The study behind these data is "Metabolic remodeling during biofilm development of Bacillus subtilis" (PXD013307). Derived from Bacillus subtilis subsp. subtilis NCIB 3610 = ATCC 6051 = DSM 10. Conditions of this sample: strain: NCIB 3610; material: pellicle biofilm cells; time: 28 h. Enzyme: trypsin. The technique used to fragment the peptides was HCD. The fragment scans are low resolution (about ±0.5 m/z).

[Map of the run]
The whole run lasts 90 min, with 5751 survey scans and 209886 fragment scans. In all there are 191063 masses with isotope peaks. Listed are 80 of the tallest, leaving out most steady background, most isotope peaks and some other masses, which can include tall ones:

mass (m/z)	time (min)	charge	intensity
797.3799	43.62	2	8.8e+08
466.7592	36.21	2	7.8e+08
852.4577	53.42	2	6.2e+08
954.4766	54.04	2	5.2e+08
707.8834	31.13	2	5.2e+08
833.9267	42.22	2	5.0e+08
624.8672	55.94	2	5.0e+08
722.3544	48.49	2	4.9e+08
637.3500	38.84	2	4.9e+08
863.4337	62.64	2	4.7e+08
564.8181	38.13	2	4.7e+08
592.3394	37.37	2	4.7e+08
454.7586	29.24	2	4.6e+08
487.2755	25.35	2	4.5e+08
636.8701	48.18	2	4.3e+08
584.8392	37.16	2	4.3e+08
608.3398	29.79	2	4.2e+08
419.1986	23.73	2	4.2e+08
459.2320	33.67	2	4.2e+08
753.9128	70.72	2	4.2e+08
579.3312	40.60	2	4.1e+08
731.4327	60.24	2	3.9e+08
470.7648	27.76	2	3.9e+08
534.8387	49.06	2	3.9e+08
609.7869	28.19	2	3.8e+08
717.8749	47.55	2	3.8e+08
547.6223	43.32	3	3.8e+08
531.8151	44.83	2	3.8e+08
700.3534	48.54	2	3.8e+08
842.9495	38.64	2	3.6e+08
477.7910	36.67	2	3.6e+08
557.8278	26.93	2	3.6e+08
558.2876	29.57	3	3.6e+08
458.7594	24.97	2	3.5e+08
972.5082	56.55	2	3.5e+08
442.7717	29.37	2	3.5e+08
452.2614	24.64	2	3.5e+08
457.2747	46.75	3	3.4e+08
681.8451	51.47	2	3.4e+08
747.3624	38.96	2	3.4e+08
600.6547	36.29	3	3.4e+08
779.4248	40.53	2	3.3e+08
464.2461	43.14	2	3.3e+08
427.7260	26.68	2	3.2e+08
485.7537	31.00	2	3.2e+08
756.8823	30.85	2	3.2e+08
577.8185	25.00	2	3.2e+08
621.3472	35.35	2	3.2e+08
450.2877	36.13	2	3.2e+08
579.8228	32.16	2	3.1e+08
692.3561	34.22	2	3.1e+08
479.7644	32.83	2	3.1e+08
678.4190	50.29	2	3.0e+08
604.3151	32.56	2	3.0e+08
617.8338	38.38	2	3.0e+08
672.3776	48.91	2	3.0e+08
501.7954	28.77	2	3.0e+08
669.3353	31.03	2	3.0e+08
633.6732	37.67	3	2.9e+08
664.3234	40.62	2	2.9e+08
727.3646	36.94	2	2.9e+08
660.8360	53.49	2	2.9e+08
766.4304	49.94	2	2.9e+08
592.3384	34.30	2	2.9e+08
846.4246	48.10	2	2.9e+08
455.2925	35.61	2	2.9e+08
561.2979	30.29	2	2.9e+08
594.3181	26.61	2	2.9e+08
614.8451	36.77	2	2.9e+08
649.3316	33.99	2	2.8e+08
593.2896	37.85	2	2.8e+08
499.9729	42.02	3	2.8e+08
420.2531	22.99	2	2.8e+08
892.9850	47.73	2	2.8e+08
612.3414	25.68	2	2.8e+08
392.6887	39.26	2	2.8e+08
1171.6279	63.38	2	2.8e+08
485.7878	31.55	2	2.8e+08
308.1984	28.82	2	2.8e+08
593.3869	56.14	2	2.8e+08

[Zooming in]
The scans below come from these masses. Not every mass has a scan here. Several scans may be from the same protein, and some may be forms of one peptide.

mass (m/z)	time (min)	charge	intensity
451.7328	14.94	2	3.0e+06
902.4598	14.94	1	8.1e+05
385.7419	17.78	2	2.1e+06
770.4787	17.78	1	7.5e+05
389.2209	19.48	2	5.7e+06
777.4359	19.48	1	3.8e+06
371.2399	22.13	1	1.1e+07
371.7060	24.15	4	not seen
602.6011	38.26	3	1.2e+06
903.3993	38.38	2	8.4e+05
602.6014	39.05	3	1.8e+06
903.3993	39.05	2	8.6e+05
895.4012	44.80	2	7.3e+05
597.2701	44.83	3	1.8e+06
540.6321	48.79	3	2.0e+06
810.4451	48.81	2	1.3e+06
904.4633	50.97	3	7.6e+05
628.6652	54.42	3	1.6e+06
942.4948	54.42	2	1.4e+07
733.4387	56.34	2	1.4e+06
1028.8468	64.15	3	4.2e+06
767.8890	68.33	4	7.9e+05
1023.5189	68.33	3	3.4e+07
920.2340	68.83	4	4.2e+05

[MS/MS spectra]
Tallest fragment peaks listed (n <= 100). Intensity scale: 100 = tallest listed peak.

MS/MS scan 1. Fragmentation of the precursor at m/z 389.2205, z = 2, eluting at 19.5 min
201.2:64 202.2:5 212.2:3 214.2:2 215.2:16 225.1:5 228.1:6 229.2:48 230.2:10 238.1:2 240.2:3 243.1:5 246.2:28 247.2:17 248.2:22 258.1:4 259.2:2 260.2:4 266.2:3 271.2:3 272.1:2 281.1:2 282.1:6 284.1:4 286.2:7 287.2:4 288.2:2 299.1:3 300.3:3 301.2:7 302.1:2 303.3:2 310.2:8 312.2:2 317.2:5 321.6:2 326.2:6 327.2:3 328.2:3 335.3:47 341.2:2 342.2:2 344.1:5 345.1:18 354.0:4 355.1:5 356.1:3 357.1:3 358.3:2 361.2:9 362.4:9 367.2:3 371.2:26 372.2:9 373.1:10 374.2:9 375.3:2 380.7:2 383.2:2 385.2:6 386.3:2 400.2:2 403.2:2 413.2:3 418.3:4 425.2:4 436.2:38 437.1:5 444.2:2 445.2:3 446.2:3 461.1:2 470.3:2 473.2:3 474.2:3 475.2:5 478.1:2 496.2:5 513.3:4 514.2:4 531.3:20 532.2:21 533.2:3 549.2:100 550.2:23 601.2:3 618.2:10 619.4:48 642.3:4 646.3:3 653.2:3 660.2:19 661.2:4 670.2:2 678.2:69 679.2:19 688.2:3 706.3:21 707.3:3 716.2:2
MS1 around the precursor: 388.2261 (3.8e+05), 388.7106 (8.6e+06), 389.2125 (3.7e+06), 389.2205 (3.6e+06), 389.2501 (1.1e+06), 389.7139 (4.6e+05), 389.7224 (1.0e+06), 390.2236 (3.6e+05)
Fragment annotation:
* 248.2 = y2
* 335.3 = y3
* 436.2 = y4
* 549.2 = y5
* 678.2 = y6
* 229.2 = b2
* 342.2 = b3
* 531.3 = y5-H2O
* 532.2 = y5-NH3
* 425.2 = b4-H2O
* 201.2 = a2
* 437.1 = y4 M+1
* 533.2 = y5-NH3 M+1
* 550.2 = y5 M+1
* 679.2 = y6 M+1
First choice: VELTSTK (98%)

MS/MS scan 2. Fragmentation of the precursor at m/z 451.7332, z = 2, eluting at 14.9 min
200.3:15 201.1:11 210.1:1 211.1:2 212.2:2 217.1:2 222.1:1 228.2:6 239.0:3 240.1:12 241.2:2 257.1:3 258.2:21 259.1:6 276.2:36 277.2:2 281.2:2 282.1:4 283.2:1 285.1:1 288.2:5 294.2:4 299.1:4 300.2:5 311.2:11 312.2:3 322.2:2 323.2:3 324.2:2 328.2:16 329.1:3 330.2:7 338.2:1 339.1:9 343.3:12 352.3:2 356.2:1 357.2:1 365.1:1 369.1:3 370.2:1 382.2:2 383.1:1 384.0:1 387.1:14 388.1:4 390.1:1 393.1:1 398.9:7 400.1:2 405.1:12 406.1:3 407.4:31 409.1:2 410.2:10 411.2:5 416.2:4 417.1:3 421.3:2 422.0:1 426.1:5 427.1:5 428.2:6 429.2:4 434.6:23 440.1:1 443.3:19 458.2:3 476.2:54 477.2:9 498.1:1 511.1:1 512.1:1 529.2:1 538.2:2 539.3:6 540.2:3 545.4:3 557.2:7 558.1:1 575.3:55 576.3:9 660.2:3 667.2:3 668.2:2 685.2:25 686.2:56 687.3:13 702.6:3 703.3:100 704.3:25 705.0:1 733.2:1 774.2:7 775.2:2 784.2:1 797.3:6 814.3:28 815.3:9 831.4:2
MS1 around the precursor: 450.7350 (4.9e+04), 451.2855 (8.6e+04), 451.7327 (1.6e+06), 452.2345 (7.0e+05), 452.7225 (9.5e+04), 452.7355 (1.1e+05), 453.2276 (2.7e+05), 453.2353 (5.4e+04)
Fragment annotation:
* 276.2 = y2
* 405.1 = y3
* 476.2 = y4
* 575.3 = y5
* 703.3 = y6
* 831.4 = y7
* 328.2 = b3
* 258.2 = y2-H2O
* 387.1 = y3-H2O
* 458.2 = y4-H2O
* 557.2 = y5-H2O
* 343.3 = y6-H2O 2+
* 407.4 = y7-H2O 2+
* 311.2 = b3-NH3
* 410.2 = b4-NH3
* 300.2 = a3
* 406.1 = y3 M+1
* 477.2 = y4 M+1
* 558.1 = y5-H2O M+1
* 576.3 = y5 M+1
* 704.3 = y6 M+1
First choice: AQQVAEEK (99%)

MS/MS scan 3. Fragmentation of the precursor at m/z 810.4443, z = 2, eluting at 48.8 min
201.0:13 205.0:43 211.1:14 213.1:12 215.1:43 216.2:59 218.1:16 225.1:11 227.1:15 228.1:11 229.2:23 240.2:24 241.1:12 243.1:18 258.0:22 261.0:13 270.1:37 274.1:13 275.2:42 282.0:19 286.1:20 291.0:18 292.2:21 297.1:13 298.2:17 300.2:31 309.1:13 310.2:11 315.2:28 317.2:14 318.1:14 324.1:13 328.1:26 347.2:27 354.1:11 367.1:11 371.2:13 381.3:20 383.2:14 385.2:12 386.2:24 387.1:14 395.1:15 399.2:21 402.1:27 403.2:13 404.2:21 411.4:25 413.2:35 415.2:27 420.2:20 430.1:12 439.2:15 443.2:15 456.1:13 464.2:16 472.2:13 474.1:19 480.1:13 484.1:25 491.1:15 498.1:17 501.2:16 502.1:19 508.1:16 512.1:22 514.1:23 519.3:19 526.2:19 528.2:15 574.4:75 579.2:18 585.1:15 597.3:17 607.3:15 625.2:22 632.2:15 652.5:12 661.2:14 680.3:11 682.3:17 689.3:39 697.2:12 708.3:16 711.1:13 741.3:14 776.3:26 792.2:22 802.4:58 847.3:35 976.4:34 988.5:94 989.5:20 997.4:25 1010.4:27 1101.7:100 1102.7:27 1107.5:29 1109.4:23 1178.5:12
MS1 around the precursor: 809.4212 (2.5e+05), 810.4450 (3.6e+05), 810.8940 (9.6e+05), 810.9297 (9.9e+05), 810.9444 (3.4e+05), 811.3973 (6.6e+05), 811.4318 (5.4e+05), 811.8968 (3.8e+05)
Fragment annotation:
* 275.2 = y2
* 404.2 = y3
* 574.4 = y5
* 689.3 = y6
* 802.4 = y7
* 988.5 = y8
* 1101.7 = y9
* 205.0 = b2
* 292.2 = b3
* 420.2 = b4
* 519.3 = b5
* 632.2 = b6
* 274.1 = b3-H2O
* 402.1 = b4-H2O
* 501.2 = b5-H2O
* 502.1 = b5-NH3
* 989.5 = y8 M+1
* 1102.7 = y9 M+1
First choice: GFSQVLWLDGIEKK (99%)

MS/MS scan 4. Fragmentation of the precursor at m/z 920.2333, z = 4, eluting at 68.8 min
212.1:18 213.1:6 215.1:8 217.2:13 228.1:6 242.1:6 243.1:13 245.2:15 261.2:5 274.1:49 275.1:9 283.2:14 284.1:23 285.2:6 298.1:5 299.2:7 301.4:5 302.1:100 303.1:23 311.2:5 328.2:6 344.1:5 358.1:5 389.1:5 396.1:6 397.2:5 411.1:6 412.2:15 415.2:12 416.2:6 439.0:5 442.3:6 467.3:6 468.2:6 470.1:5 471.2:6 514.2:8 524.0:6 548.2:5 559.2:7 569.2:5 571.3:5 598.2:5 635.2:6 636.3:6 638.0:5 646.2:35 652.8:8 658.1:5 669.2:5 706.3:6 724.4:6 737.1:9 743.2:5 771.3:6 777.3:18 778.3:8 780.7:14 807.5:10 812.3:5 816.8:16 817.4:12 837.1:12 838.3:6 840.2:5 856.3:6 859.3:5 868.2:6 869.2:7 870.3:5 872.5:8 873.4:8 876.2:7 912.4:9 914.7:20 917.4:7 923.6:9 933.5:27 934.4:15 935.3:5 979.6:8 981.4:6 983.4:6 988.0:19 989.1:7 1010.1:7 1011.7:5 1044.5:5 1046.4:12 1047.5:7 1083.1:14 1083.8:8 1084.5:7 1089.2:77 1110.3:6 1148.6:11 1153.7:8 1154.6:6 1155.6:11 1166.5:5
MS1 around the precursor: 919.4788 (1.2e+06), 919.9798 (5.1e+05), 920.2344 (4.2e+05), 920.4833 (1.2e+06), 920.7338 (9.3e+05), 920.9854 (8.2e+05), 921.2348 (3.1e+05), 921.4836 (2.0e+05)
Fragment annotation:
* 548.2 = y4
* 777.3 = y7
* 933.5 = y9
* 646.2 = y12 2+
* 302.1 = b2
* 415.2 = b3
* 988.0 = b17 2+
* 284.1 = b2-H2O
* 274.1 = a2
* 778.3 = y7 M+1
* 934.4 = y9 M+1
First choice: DWIPNAEGTSLYIRPFIIATEPFLGVAASHTYK (99%)

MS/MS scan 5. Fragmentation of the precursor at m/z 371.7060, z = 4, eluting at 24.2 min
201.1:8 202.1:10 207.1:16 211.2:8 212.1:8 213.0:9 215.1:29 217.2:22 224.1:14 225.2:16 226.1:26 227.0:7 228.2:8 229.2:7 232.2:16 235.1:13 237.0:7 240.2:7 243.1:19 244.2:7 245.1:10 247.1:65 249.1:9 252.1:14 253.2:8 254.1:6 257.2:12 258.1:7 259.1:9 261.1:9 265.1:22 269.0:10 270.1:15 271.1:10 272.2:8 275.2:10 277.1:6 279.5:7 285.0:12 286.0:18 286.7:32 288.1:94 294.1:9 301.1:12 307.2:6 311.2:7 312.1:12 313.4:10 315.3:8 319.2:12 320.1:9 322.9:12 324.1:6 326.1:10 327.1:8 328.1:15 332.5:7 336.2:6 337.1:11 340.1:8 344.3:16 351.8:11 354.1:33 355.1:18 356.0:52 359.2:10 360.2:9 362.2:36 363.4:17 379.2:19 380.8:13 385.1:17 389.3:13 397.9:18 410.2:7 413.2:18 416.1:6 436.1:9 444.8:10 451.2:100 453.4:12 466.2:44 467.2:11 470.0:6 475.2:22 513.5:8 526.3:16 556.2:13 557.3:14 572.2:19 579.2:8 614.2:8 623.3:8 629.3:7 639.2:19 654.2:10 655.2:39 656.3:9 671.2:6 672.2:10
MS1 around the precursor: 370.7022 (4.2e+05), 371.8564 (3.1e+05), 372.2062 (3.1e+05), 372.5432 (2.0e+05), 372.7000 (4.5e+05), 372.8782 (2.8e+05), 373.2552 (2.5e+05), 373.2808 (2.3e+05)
Fragment annotation:
* 232.2 = y2
* 379.2 = y3
* 466.2 = y4
* 226.1 = b2
* 451.2 = b4
* 389.3 = b7 2+
* 453.4 = b8 2+
* 655.2 = b12 2+
* 337.1 = b3-NH3
* 354.1 = y6 2+ or b3
* 467.2 = y4 M+1
First choice: KPKPDPNQLSFGR (99%)

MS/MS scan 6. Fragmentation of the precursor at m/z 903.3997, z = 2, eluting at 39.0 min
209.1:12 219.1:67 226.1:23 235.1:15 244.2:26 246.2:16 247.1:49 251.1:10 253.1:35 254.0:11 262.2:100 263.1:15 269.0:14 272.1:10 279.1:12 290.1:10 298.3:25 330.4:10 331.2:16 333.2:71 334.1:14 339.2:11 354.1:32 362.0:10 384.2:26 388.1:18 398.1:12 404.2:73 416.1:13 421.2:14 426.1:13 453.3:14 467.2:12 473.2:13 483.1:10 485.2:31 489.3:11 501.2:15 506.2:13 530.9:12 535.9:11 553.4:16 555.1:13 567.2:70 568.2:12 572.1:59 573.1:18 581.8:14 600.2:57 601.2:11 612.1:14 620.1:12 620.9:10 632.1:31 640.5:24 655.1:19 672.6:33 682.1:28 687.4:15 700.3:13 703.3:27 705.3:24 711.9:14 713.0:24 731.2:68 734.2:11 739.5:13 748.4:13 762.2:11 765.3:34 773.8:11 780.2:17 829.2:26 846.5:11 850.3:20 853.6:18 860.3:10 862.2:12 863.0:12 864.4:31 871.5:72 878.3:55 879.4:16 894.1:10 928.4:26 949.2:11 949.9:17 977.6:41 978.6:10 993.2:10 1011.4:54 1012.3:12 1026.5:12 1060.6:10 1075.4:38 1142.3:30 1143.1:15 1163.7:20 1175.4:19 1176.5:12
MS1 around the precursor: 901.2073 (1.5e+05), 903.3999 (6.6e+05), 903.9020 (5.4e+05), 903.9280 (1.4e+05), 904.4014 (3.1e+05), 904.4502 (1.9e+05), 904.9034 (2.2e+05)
Fragment annotation:
* 262.2 = y2
* 333.2 = y3
* 404.2 = y4
* 567.2 = y5
* 682.1 = y6
* 829.2 = y7
* 928.4 = y8
* 1075.4 = y9
* 672.6 = y11 2+
* 247.1 = b2
* 600.2 = b5
* 731.2 = b6
* 878.3 = b7
* 860.3 = b7-H2O
* 219.1 = a2
* 703.3 = a6
* 568.2 = y5 M+1
* 601.2 = b5 M+1
* 879.4 = b7 M+1
First choice: VFTDHMFVM[+15.9949]DYAADK (99%)

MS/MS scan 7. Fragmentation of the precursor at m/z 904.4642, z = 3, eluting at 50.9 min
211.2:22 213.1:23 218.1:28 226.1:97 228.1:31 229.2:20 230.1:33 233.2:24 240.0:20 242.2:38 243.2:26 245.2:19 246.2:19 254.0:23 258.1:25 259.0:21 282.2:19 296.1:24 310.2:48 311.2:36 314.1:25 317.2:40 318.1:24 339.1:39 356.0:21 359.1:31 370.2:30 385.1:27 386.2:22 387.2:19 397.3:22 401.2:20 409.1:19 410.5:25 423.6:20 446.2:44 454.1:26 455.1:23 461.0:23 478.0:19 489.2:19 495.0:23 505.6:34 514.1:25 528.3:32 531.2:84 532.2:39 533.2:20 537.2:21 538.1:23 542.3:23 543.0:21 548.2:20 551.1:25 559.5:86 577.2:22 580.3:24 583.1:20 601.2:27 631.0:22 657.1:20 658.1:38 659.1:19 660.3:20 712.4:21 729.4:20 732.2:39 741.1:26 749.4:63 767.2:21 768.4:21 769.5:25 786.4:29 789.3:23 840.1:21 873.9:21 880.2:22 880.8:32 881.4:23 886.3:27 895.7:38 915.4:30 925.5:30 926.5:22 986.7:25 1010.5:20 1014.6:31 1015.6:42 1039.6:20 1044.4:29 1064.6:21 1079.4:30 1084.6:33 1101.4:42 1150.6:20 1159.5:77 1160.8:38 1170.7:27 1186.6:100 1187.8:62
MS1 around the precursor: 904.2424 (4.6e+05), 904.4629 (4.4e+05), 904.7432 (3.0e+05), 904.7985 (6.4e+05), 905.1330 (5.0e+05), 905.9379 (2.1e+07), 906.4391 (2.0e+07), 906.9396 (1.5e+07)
Fragment annotation:
* 317.2 = y3
* 446.2 = y4
* 559.5 = y5
* 658.1 = y6
* 786.4 = y7
* 915.4 = y8
* 1044.4 = y9
* 1159.5 = y10
* 749.4 = y13 2+
* 228.1 = b2
* 356.0 = b3
* 1101.4 = b9
* 242.2 = y2-H2O
* 659.1 = y6 M+1
First choice: LNQSNDRLC[+57.0215]IPQIDEEQVLEGLK (99%)

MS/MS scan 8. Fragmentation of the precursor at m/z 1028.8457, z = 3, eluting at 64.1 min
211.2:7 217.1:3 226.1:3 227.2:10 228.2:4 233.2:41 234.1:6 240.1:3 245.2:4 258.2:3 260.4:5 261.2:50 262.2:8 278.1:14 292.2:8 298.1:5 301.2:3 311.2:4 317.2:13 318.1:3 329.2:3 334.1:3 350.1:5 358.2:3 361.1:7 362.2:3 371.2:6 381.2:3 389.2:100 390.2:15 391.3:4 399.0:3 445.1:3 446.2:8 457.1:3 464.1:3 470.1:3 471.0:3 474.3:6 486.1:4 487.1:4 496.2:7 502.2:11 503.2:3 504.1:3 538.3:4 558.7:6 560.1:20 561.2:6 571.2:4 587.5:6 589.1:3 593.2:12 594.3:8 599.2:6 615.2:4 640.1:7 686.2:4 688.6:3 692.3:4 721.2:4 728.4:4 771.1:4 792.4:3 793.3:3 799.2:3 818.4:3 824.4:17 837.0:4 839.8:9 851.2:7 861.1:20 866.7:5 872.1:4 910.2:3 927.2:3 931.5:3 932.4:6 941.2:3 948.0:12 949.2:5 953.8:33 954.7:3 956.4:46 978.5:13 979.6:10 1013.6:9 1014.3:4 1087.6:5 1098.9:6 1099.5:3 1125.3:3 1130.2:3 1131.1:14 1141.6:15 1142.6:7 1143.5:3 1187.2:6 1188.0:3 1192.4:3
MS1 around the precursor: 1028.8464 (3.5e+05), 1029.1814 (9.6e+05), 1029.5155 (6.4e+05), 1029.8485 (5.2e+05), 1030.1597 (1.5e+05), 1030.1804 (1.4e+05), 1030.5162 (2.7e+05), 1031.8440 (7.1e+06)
Fragment annotation:
* 317.2 = y3
* 446.2 = y4
* 593.2 = y5
* 978.5 = y9
* 1141.6 = y10
* 956.4 = y17 2+
* 1013.6 = y18 2+
* 1187.2 = y21 2+
* 824.4 = y22 3+
* 953.8 = y25 3+
* 227.2 = b2
* 979.6 = y9 M+1
* 1142.6 = y10 M+1
First choice: IIPYQPLSM[+15.9949]DPAAMVYHYGQTVFEGLK (98%)

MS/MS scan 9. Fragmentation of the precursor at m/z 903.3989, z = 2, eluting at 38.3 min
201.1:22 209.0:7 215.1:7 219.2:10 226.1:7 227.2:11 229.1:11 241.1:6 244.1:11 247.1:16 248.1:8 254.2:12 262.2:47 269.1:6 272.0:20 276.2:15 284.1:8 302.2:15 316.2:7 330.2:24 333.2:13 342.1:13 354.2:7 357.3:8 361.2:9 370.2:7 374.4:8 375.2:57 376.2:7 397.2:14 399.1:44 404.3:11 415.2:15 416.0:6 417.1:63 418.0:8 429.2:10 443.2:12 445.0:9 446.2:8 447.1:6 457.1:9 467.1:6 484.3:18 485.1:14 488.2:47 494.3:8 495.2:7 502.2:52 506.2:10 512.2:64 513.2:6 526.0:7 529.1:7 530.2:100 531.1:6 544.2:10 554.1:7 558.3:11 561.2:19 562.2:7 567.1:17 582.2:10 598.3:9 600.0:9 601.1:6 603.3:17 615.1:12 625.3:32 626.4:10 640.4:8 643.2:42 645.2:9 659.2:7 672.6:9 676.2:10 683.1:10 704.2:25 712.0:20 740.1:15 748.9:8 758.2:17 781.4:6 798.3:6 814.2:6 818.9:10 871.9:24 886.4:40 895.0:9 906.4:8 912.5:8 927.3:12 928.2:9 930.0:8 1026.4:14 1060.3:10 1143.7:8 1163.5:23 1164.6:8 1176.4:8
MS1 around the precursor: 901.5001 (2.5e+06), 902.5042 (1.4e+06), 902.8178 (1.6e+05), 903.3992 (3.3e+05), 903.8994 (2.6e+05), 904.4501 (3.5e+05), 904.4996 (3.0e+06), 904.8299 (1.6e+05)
Same precursor as scan 6. A modification may sit on another residue here, which would move the fragments between the two sites. Shared peaks include scan 6's b2, y2, y3, y4 and y5.
Fragment annotation:
* 262.2 = y2
* 333.2 = y3
* 404.3 = y4
* 567.1 = y5
* 912.5 = y8
* 530.2 = y9 2+
* 247.1 = b2
* 244.1 = y2-H2O
* 316.2 = y3-NH3
* 229.1 = b2-H2O
* 330.2 = b3-H2O
* 582.2 = b5-H2O
* 219.2 = a2
First choice: VFTDHM[+15.9949]FVMDYAADK (90%); or VFTDHMFVM[+15.9949]DYAADK (10%)
The fragments leave the site open.

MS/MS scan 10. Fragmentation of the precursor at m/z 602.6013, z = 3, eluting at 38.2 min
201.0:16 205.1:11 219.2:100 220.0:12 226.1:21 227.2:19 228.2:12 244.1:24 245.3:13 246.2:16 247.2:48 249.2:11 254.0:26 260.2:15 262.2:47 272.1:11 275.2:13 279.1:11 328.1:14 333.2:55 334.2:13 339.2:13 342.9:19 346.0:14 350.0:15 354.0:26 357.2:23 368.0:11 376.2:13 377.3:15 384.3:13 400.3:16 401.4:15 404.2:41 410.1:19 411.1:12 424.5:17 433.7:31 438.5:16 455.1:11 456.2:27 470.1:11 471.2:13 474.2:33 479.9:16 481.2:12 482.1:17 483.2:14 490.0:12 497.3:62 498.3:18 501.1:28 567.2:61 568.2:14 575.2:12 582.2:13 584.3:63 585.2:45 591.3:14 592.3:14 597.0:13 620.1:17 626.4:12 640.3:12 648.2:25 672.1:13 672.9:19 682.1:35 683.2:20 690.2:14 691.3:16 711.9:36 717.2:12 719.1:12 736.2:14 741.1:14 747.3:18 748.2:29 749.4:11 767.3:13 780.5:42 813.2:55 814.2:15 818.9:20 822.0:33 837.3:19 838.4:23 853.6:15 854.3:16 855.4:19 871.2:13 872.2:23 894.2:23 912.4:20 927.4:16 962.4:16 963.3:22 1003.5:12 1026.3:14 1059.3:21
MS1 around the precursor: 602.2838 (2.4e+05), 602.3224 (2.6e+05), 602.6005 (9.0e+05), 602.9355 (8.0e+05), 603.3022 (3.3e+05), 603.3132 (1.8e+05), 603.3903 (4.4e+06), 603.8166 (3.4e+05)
Same neutral mass as scan 9, in a different charge state and at about the same time. Shared peaks include that scan's b2, y2, y3, y4, y5 and y8.
Fragment annotation:
* 262.2 = y2
* 333.2 = y3
* 404.2 = y4
* 567.2 = y5
* 682.1 = y6
* 813.2 = y7
* 912.4 = y8
* 780.5 = y13 2+
* 247.2 = b2
* 747.3 = b6
* 497.3 = b8 2+
* 244.1 = y2-H2O
* 219.2 = a2
* 568.2 = y5 M+1
* 683.2 = y6 M+1
* 814.2 = y7 M+1
First choice: VFTDHM[+15.9949]FVMDYAADK (99%)

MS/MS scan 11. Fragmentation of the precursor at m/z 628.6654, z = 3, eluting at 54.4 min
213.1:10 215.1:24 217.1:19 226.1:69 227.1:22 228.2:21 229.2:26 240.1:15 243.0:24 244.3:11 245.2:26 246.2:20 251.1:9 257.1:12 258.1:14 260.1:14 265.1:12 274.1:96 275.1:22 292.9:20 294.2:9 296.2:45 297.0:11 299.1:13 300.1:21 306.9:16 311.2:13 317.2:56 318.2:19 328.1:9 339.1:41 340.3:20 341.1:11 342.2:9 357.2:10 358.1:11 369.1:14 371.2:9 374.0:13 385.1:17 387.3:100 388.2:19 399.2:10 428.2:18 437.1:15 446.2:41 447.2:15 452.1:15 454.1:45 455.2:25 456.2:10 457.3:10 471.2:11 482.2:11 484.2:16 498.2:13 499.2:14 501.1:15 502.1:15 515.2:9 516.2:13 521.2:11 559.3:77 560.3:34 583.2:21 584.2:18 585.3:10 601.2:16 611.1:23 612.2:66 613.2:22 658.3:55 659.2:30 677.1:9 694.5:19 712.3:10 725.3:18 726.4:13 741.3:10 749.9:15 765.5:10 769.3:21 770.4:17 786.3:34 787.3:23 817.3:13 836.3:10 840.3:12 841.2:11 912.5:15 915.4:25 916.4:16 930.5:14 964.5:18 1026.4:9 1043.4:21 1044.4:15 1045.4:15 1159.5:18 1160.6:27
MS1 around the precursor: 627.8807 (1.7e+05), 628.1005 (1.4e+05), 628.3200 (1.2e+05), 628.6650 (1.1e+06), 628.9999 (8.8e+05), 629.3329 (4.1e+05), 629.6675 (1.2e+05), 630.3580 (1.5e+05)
Against scan 7, this peptide measures about 827.40 Da lighter. Recurring here: that scan's y3, y4, y5, y6, y7, y8 and y10. Shifted by that mass: scan 7's b9 to 274.1 (b2 here).
Fragment annotation:
* 260.1 = y2
* 317.2 = y3
* 446.2 = y4
* 559.3 = y5
* 658.3 = y6
* 786.3 = y7
* 915.4 = y8
* 1159.5 = y10
* 274.1 = b2
* 387.3 = b3
* 484.2 = b4
* 612.2 = b5
* 725.3 = b6
* 840.3 = b7
* 369.1 = b3-H2O
* 388.2 = b3 M+1
* 447.2 = y4 M+1
* 560.3 = y5 M+1
* 613.2 = b5 M+1
* 659.2 = y6 M+1
* 916.4 = y8 M+1
First choice: LC[+57.0215]IPQIDEEQVLEGLK (99%)

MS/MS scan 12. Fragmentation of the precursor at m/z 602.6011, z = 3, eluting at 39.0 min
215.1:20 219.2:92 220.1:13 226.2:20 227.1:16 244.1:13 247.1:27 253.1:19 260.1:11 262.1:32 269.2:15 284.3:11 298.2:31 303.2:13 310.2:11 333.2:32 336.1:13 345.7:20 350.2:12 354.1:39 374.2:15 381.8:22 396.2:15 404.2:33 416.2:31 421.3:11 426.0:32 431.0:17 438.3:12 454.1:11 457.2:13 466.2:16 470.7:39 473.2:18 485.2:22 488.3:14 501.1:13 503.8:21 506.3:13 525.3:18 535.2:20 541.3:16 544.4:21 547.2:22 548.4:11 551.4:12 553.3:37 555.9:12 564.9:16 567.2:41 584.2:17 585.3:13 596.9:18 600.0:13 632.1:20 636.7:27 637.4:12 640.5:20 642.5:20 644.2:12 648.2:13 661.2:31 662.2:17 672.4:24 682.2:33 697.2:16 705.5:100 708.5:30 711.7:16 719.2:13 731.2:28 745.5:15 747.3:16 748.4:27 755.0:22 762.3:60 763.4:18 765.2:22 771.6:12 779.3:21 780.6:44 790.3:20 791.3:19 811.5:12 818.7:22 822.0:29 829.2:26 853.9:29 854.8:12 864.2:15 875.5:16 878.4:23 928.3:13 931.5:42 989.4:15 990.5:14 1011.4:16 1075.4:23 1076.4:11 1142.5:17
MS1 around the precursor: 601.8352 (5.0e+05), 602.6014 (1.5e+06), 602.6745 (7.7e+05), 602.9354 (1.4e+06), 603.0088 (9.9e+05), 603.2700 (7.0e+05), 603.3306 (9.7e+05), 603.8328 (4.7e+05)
The same precursor as scan 10. A modification may sit on another residue here, which would move the fragments between the two sites. Recurring here: that scan's b2, y2, y3, y4, y5, y6 and y13 2+.
Fragment annotation:
* 262.1 = y2
* 333.2 = y3
* 404.2 = y4
* 567.2 = y5
* 682.2 = y6
* 928.3 = y8
* 1075.4 = y9
* 672.4 = y11 2+
* 780.6 = y13 2+
* 853.9 = y14 2+
* 247.1 = b2
* 731.2 = b6
* 244.1 = y2-H2O
* 219.2 = a2
* 1076.4 = y9 M+1
First choice: VFTDHMFVM[+15.9949]DYAADK (99%)

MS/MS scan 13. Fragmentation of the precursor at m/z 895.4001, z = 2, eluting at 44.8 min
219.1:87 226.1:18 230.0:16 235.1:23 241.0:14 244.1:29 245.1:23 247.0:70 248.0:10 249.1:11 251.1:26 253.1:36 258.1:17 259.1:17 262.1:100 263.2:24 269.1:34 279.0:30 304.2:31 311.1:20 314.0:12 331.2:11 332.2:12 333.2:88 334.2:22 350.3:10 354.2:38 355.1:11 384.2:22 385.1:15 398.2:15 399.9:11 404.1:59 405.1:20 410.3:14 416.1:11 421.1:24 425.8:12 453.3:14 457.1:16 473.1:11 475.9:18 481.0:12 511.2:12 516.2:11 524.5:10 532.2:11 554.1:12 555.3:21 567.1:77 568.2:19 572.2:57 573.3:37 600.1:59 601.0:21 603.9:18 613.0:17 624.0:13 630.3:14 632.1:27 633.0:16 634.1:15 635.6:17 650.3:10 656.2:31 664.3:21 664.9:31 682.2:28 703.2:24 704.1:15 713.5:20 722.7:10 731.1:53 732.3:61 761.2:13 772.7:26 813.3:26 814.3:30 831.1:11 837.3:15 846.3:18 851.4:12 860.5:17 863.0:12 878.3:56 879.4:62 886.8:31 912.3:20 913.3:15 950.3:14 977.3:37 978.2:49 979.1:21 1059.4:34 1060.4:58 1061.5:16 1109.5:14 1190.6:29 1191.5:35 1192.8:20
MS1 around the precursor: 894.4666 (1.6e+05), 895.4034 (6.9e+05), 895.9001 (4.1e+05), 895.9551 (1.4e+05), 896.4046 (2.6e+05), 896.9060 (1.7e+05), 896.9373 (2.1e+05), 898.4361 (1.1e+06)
Relative to scan 12, the neutral mass is about 16.00 Da lighter. The peaks in common include that scan's b2, b6, y2, y3, y4, y5 and y6. Shifted by that mass: scan 12's y8 to 912.3, y9 to 1059.4.
Fragment annotation:
* 262.1 = y2
* 333.2 = y3
* 404.1 = y4
* 567.1 = y5
* 682.2 = y6
* 813.3 = y7
* 912.3 = y8
* 1059.4 = y9
* 1190.6 = y10
* 247.0 = b2
* 600.1 = b5
* 731.1 = b6
* 878.3 = b7
* 977.3 = b8
* 219.1 = a2
* 703.2 = a6
* 664.3 = y11 2+ or y6-H2O
* 886.8 = p-H2O 2+
* 405.1 = y4 M+1
* 568.2 = y5 M+1
* 601.0 = b5 M+1
* 913.3 = y8 M+1
First choice: VFTDHMFVMDYAADK (99%)

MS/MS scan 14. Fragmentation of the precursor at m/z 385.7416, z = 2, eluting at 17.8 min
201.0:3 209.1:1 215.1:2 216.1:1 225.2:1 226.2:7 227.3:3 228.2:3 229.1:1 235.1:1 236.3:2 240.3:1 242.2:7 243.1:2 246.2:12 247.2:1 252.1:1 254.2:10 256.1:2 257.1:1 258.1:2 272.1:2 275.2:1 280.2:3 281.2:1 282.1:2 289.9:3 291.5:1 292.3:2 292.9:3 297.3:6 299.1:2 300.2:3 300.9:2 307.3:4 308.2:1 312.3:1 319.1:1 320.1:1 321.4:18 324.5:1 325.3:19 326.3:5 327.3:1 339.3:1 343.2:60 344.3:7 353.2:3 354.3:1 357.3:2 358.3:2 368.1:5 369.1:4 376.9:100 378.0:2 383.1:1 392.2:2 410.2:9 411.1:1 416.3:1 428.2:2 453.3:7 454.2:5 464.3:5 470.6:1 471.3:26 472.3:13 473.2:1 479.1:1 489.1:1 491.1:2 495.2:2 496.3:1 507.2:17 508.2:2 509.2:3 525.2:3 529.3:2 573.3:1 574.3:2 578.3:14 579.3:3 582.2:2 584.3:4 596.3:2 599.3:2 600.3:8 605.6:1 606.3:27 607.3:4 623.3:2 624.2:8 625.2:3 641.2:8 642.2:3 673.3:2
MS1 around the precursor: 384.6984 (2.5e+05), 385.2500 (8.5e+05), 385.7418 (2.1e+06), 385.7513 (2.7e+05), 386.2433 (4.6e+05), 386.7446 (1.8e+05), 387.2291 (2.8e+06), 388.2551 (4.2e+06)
Fragment annotation:
* 246.2 = y2
* 343.2 = y3
* 471.3 = y4
* 584.3 = y5
* 641.2 = y6
* 321.4 = y6 2+
* 300.2 = b3
* 525.2 = b5
* 624.2 = b6
* 325.3 = y3-H2O
* 410.2 = b4-H2O
* 507.2 = b5-H2O
* 606.3 = b6-H2O
* 376.9 = p-H2O 2+
* 411.1 = b4-H2O M+1
* 625.2 = b6 M+1
* 642.2 = y6 M+1
First choice: EGIKPVK (98%)

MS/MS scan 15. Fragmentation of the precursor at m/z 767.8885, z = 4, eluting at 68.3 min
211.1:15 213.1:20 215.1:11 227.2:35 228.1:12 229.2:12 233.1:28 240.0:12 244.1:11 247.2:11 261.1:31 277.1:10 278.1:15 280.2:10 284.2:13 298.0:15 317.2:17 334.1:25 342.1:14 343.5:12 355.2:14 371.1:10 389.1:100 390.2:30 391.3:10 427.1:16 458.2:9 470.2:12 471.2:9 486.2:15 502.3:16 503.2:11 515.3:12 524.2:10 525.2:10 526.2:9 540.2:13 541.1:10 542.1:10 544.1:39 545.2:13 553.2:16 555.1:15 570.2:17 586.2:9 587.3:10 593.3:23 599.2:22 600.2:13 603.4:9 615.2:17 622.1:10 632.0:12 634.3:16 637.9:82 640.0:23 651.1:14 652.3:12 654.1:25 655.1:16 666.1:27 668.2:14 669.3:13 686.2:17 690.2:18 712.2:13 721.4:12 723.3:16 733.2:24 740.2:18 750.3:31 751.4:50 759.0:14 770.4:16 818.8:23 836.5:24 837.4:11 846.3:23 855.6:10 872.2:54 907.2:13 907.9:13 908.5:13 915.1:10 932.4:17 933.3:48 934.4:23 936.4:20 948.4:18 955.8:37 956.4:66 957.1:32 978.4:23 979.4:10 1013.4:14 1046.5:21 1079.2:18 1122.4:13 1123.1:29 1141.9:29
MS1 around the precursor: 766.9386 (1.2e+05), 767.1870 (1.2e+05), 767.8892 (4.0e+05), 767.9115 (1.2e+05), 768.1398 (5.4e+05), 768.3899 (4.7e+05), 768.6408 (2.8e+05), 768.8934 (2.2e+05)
Relative to scan 8, this peptide measures about 15.99 Da lighter. Shared peaks include scan 8's b2, y3, y5, y9 and y17 2+.
Fragment annotation:
* 317.2 = y3
* 593.3 = y5
* 978.4 = y9
* 836.5 = y14 2+
* 872.2 = y15 2+
* 956.4 = y17 2+
* 637.9 = y17 3+
* 1079.2 = y19 2+
* 227.2 = b2
* 615.2 = b5
* 979.4 = y9 M+1
First choice: IIPYQPLSMDPAAMVYHYGQTVFEGLK (99%)

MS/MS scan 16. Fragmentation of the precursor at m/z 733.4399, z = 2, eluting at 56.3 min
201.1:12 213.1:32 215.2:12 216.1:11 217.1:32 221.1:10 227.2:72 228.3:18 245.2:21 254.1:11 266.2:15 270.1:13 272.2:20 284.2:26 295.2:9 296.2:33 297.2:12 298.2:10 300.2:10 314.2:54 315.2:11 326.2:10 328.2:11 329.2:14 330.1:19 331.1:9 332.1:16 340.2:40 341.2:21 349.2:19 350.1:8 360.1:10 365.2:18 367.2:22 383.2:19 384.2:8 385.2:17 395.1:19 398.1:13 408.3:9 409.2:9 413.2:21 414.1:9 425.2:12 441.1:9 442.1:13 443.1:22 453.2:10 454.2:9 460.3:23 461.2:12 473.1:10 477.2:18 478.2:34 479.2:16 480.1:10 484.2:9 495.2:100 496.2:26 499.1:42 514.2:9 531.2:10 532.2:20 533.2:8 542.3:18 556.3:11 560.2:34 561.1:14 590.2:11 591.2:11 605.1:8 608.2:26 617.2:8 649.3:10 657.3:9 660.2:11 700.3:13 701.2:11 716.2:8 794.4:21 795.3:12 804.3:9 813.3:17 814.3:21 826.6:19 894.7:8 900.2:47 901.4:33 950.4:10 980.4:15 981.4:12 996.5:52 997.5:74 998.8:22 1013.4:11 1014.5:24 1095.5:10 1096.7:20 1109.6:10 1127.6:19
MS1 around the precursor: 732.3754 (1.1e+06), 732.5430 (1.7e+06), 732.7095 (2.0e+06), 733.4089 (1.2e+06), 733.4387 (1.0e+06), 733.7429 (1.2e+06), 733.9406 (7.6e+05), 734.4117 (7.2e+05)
Fragment annotation:
* 473.1 = y3
* 560.2 = y4
* 617.2 = y5
* 716.2 = y6
* 813.3 = y7
* 900.2 = y8
* 1013.4 = y9
* 227.2 = b2
* 340.2 = b3
* 453.2 = b4
* 425.2 = a4
* 561.1 = y4 M+1
First choice: LLIILSPVGSYYK (99%)

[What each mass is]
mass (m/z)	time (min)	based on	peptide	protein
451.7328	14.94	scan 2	AQQVAEEK	ilvK
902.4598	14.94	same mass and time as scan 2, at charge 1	AQQVAEEK	ilvK
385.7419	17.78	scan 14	EGIKPVK	ilvK
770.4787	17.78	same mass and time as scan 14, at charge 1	EGIKPVK	ilvK
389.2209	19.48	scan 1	VELTSTK	ilvK
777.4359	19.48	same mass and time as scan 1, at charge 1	VELTSTK	ilvK
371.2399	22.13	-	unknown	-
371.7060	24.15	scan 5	KPKPDPNQLSFGR	ilvK
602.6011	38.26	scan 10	VFTDHM[+15.9949]FVMDYAADK	ilvK
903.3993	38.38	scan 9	VFTDHM[+15.9949]FVMDYAADK (site uncertain)	ilvK
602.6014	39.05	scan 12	VFTDHMFVM[+15.9949]DYAADK	ilvK
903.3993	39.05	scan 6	VFTDHMFVM[+15.9949]DYAADK	ilvK
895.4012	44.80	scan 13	VFTDHMFVMDYAADK	ilvK
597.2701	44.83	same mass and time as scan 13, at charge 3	VFTDHMFVMDYAADK	ilvK
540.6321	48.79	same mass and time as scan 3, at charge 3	GFSQVLWLDGIEKK	ilvK
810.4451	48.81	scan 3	GFSQVLWLDGIEKK	ilvK
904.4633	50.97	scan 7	LNQSNDRLC[+57.0215]IPQIDEEQVLEGLK	ilvK
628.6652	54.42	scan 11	LC[+57.0215]IPQIDEEQVLEGLK	ilvK
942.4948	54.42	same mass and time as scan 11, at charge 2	LC[+57.0215]IPQIDEEQVLEGLK	ilvK
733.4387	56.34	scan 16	LLIILSPVGSYYK	ilvK
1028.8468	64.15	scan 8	IIPYQPLSM[+15.9949]DPAAMVYHYGQTVFEGLK	ilvK
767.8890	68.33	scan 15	IIPYQPLSMDPAAMVYHYGQTVFEGLK	ilvK
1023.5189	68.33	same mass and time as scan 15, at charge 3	IIPYQPLSMDPAAMVYHYGQTVFEGLK	ilvK
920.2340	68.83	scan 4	DWIPNAEGTSLYIRPFIIATEPFLGVAASHTYK	ilvK

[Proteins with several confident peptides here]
- Scans 1, 2, 3, 4, 5, 6, 7, 8, 9, 10, 11, 12, 13, 14, 15 and 16: 11 peptides of Branched-chain-amino-acid aminotransferase 2 (ilvK, P39576). These scans cover residues 8-42, 49-75, 96-118, 126-178 and 208-229 of its 363 residues.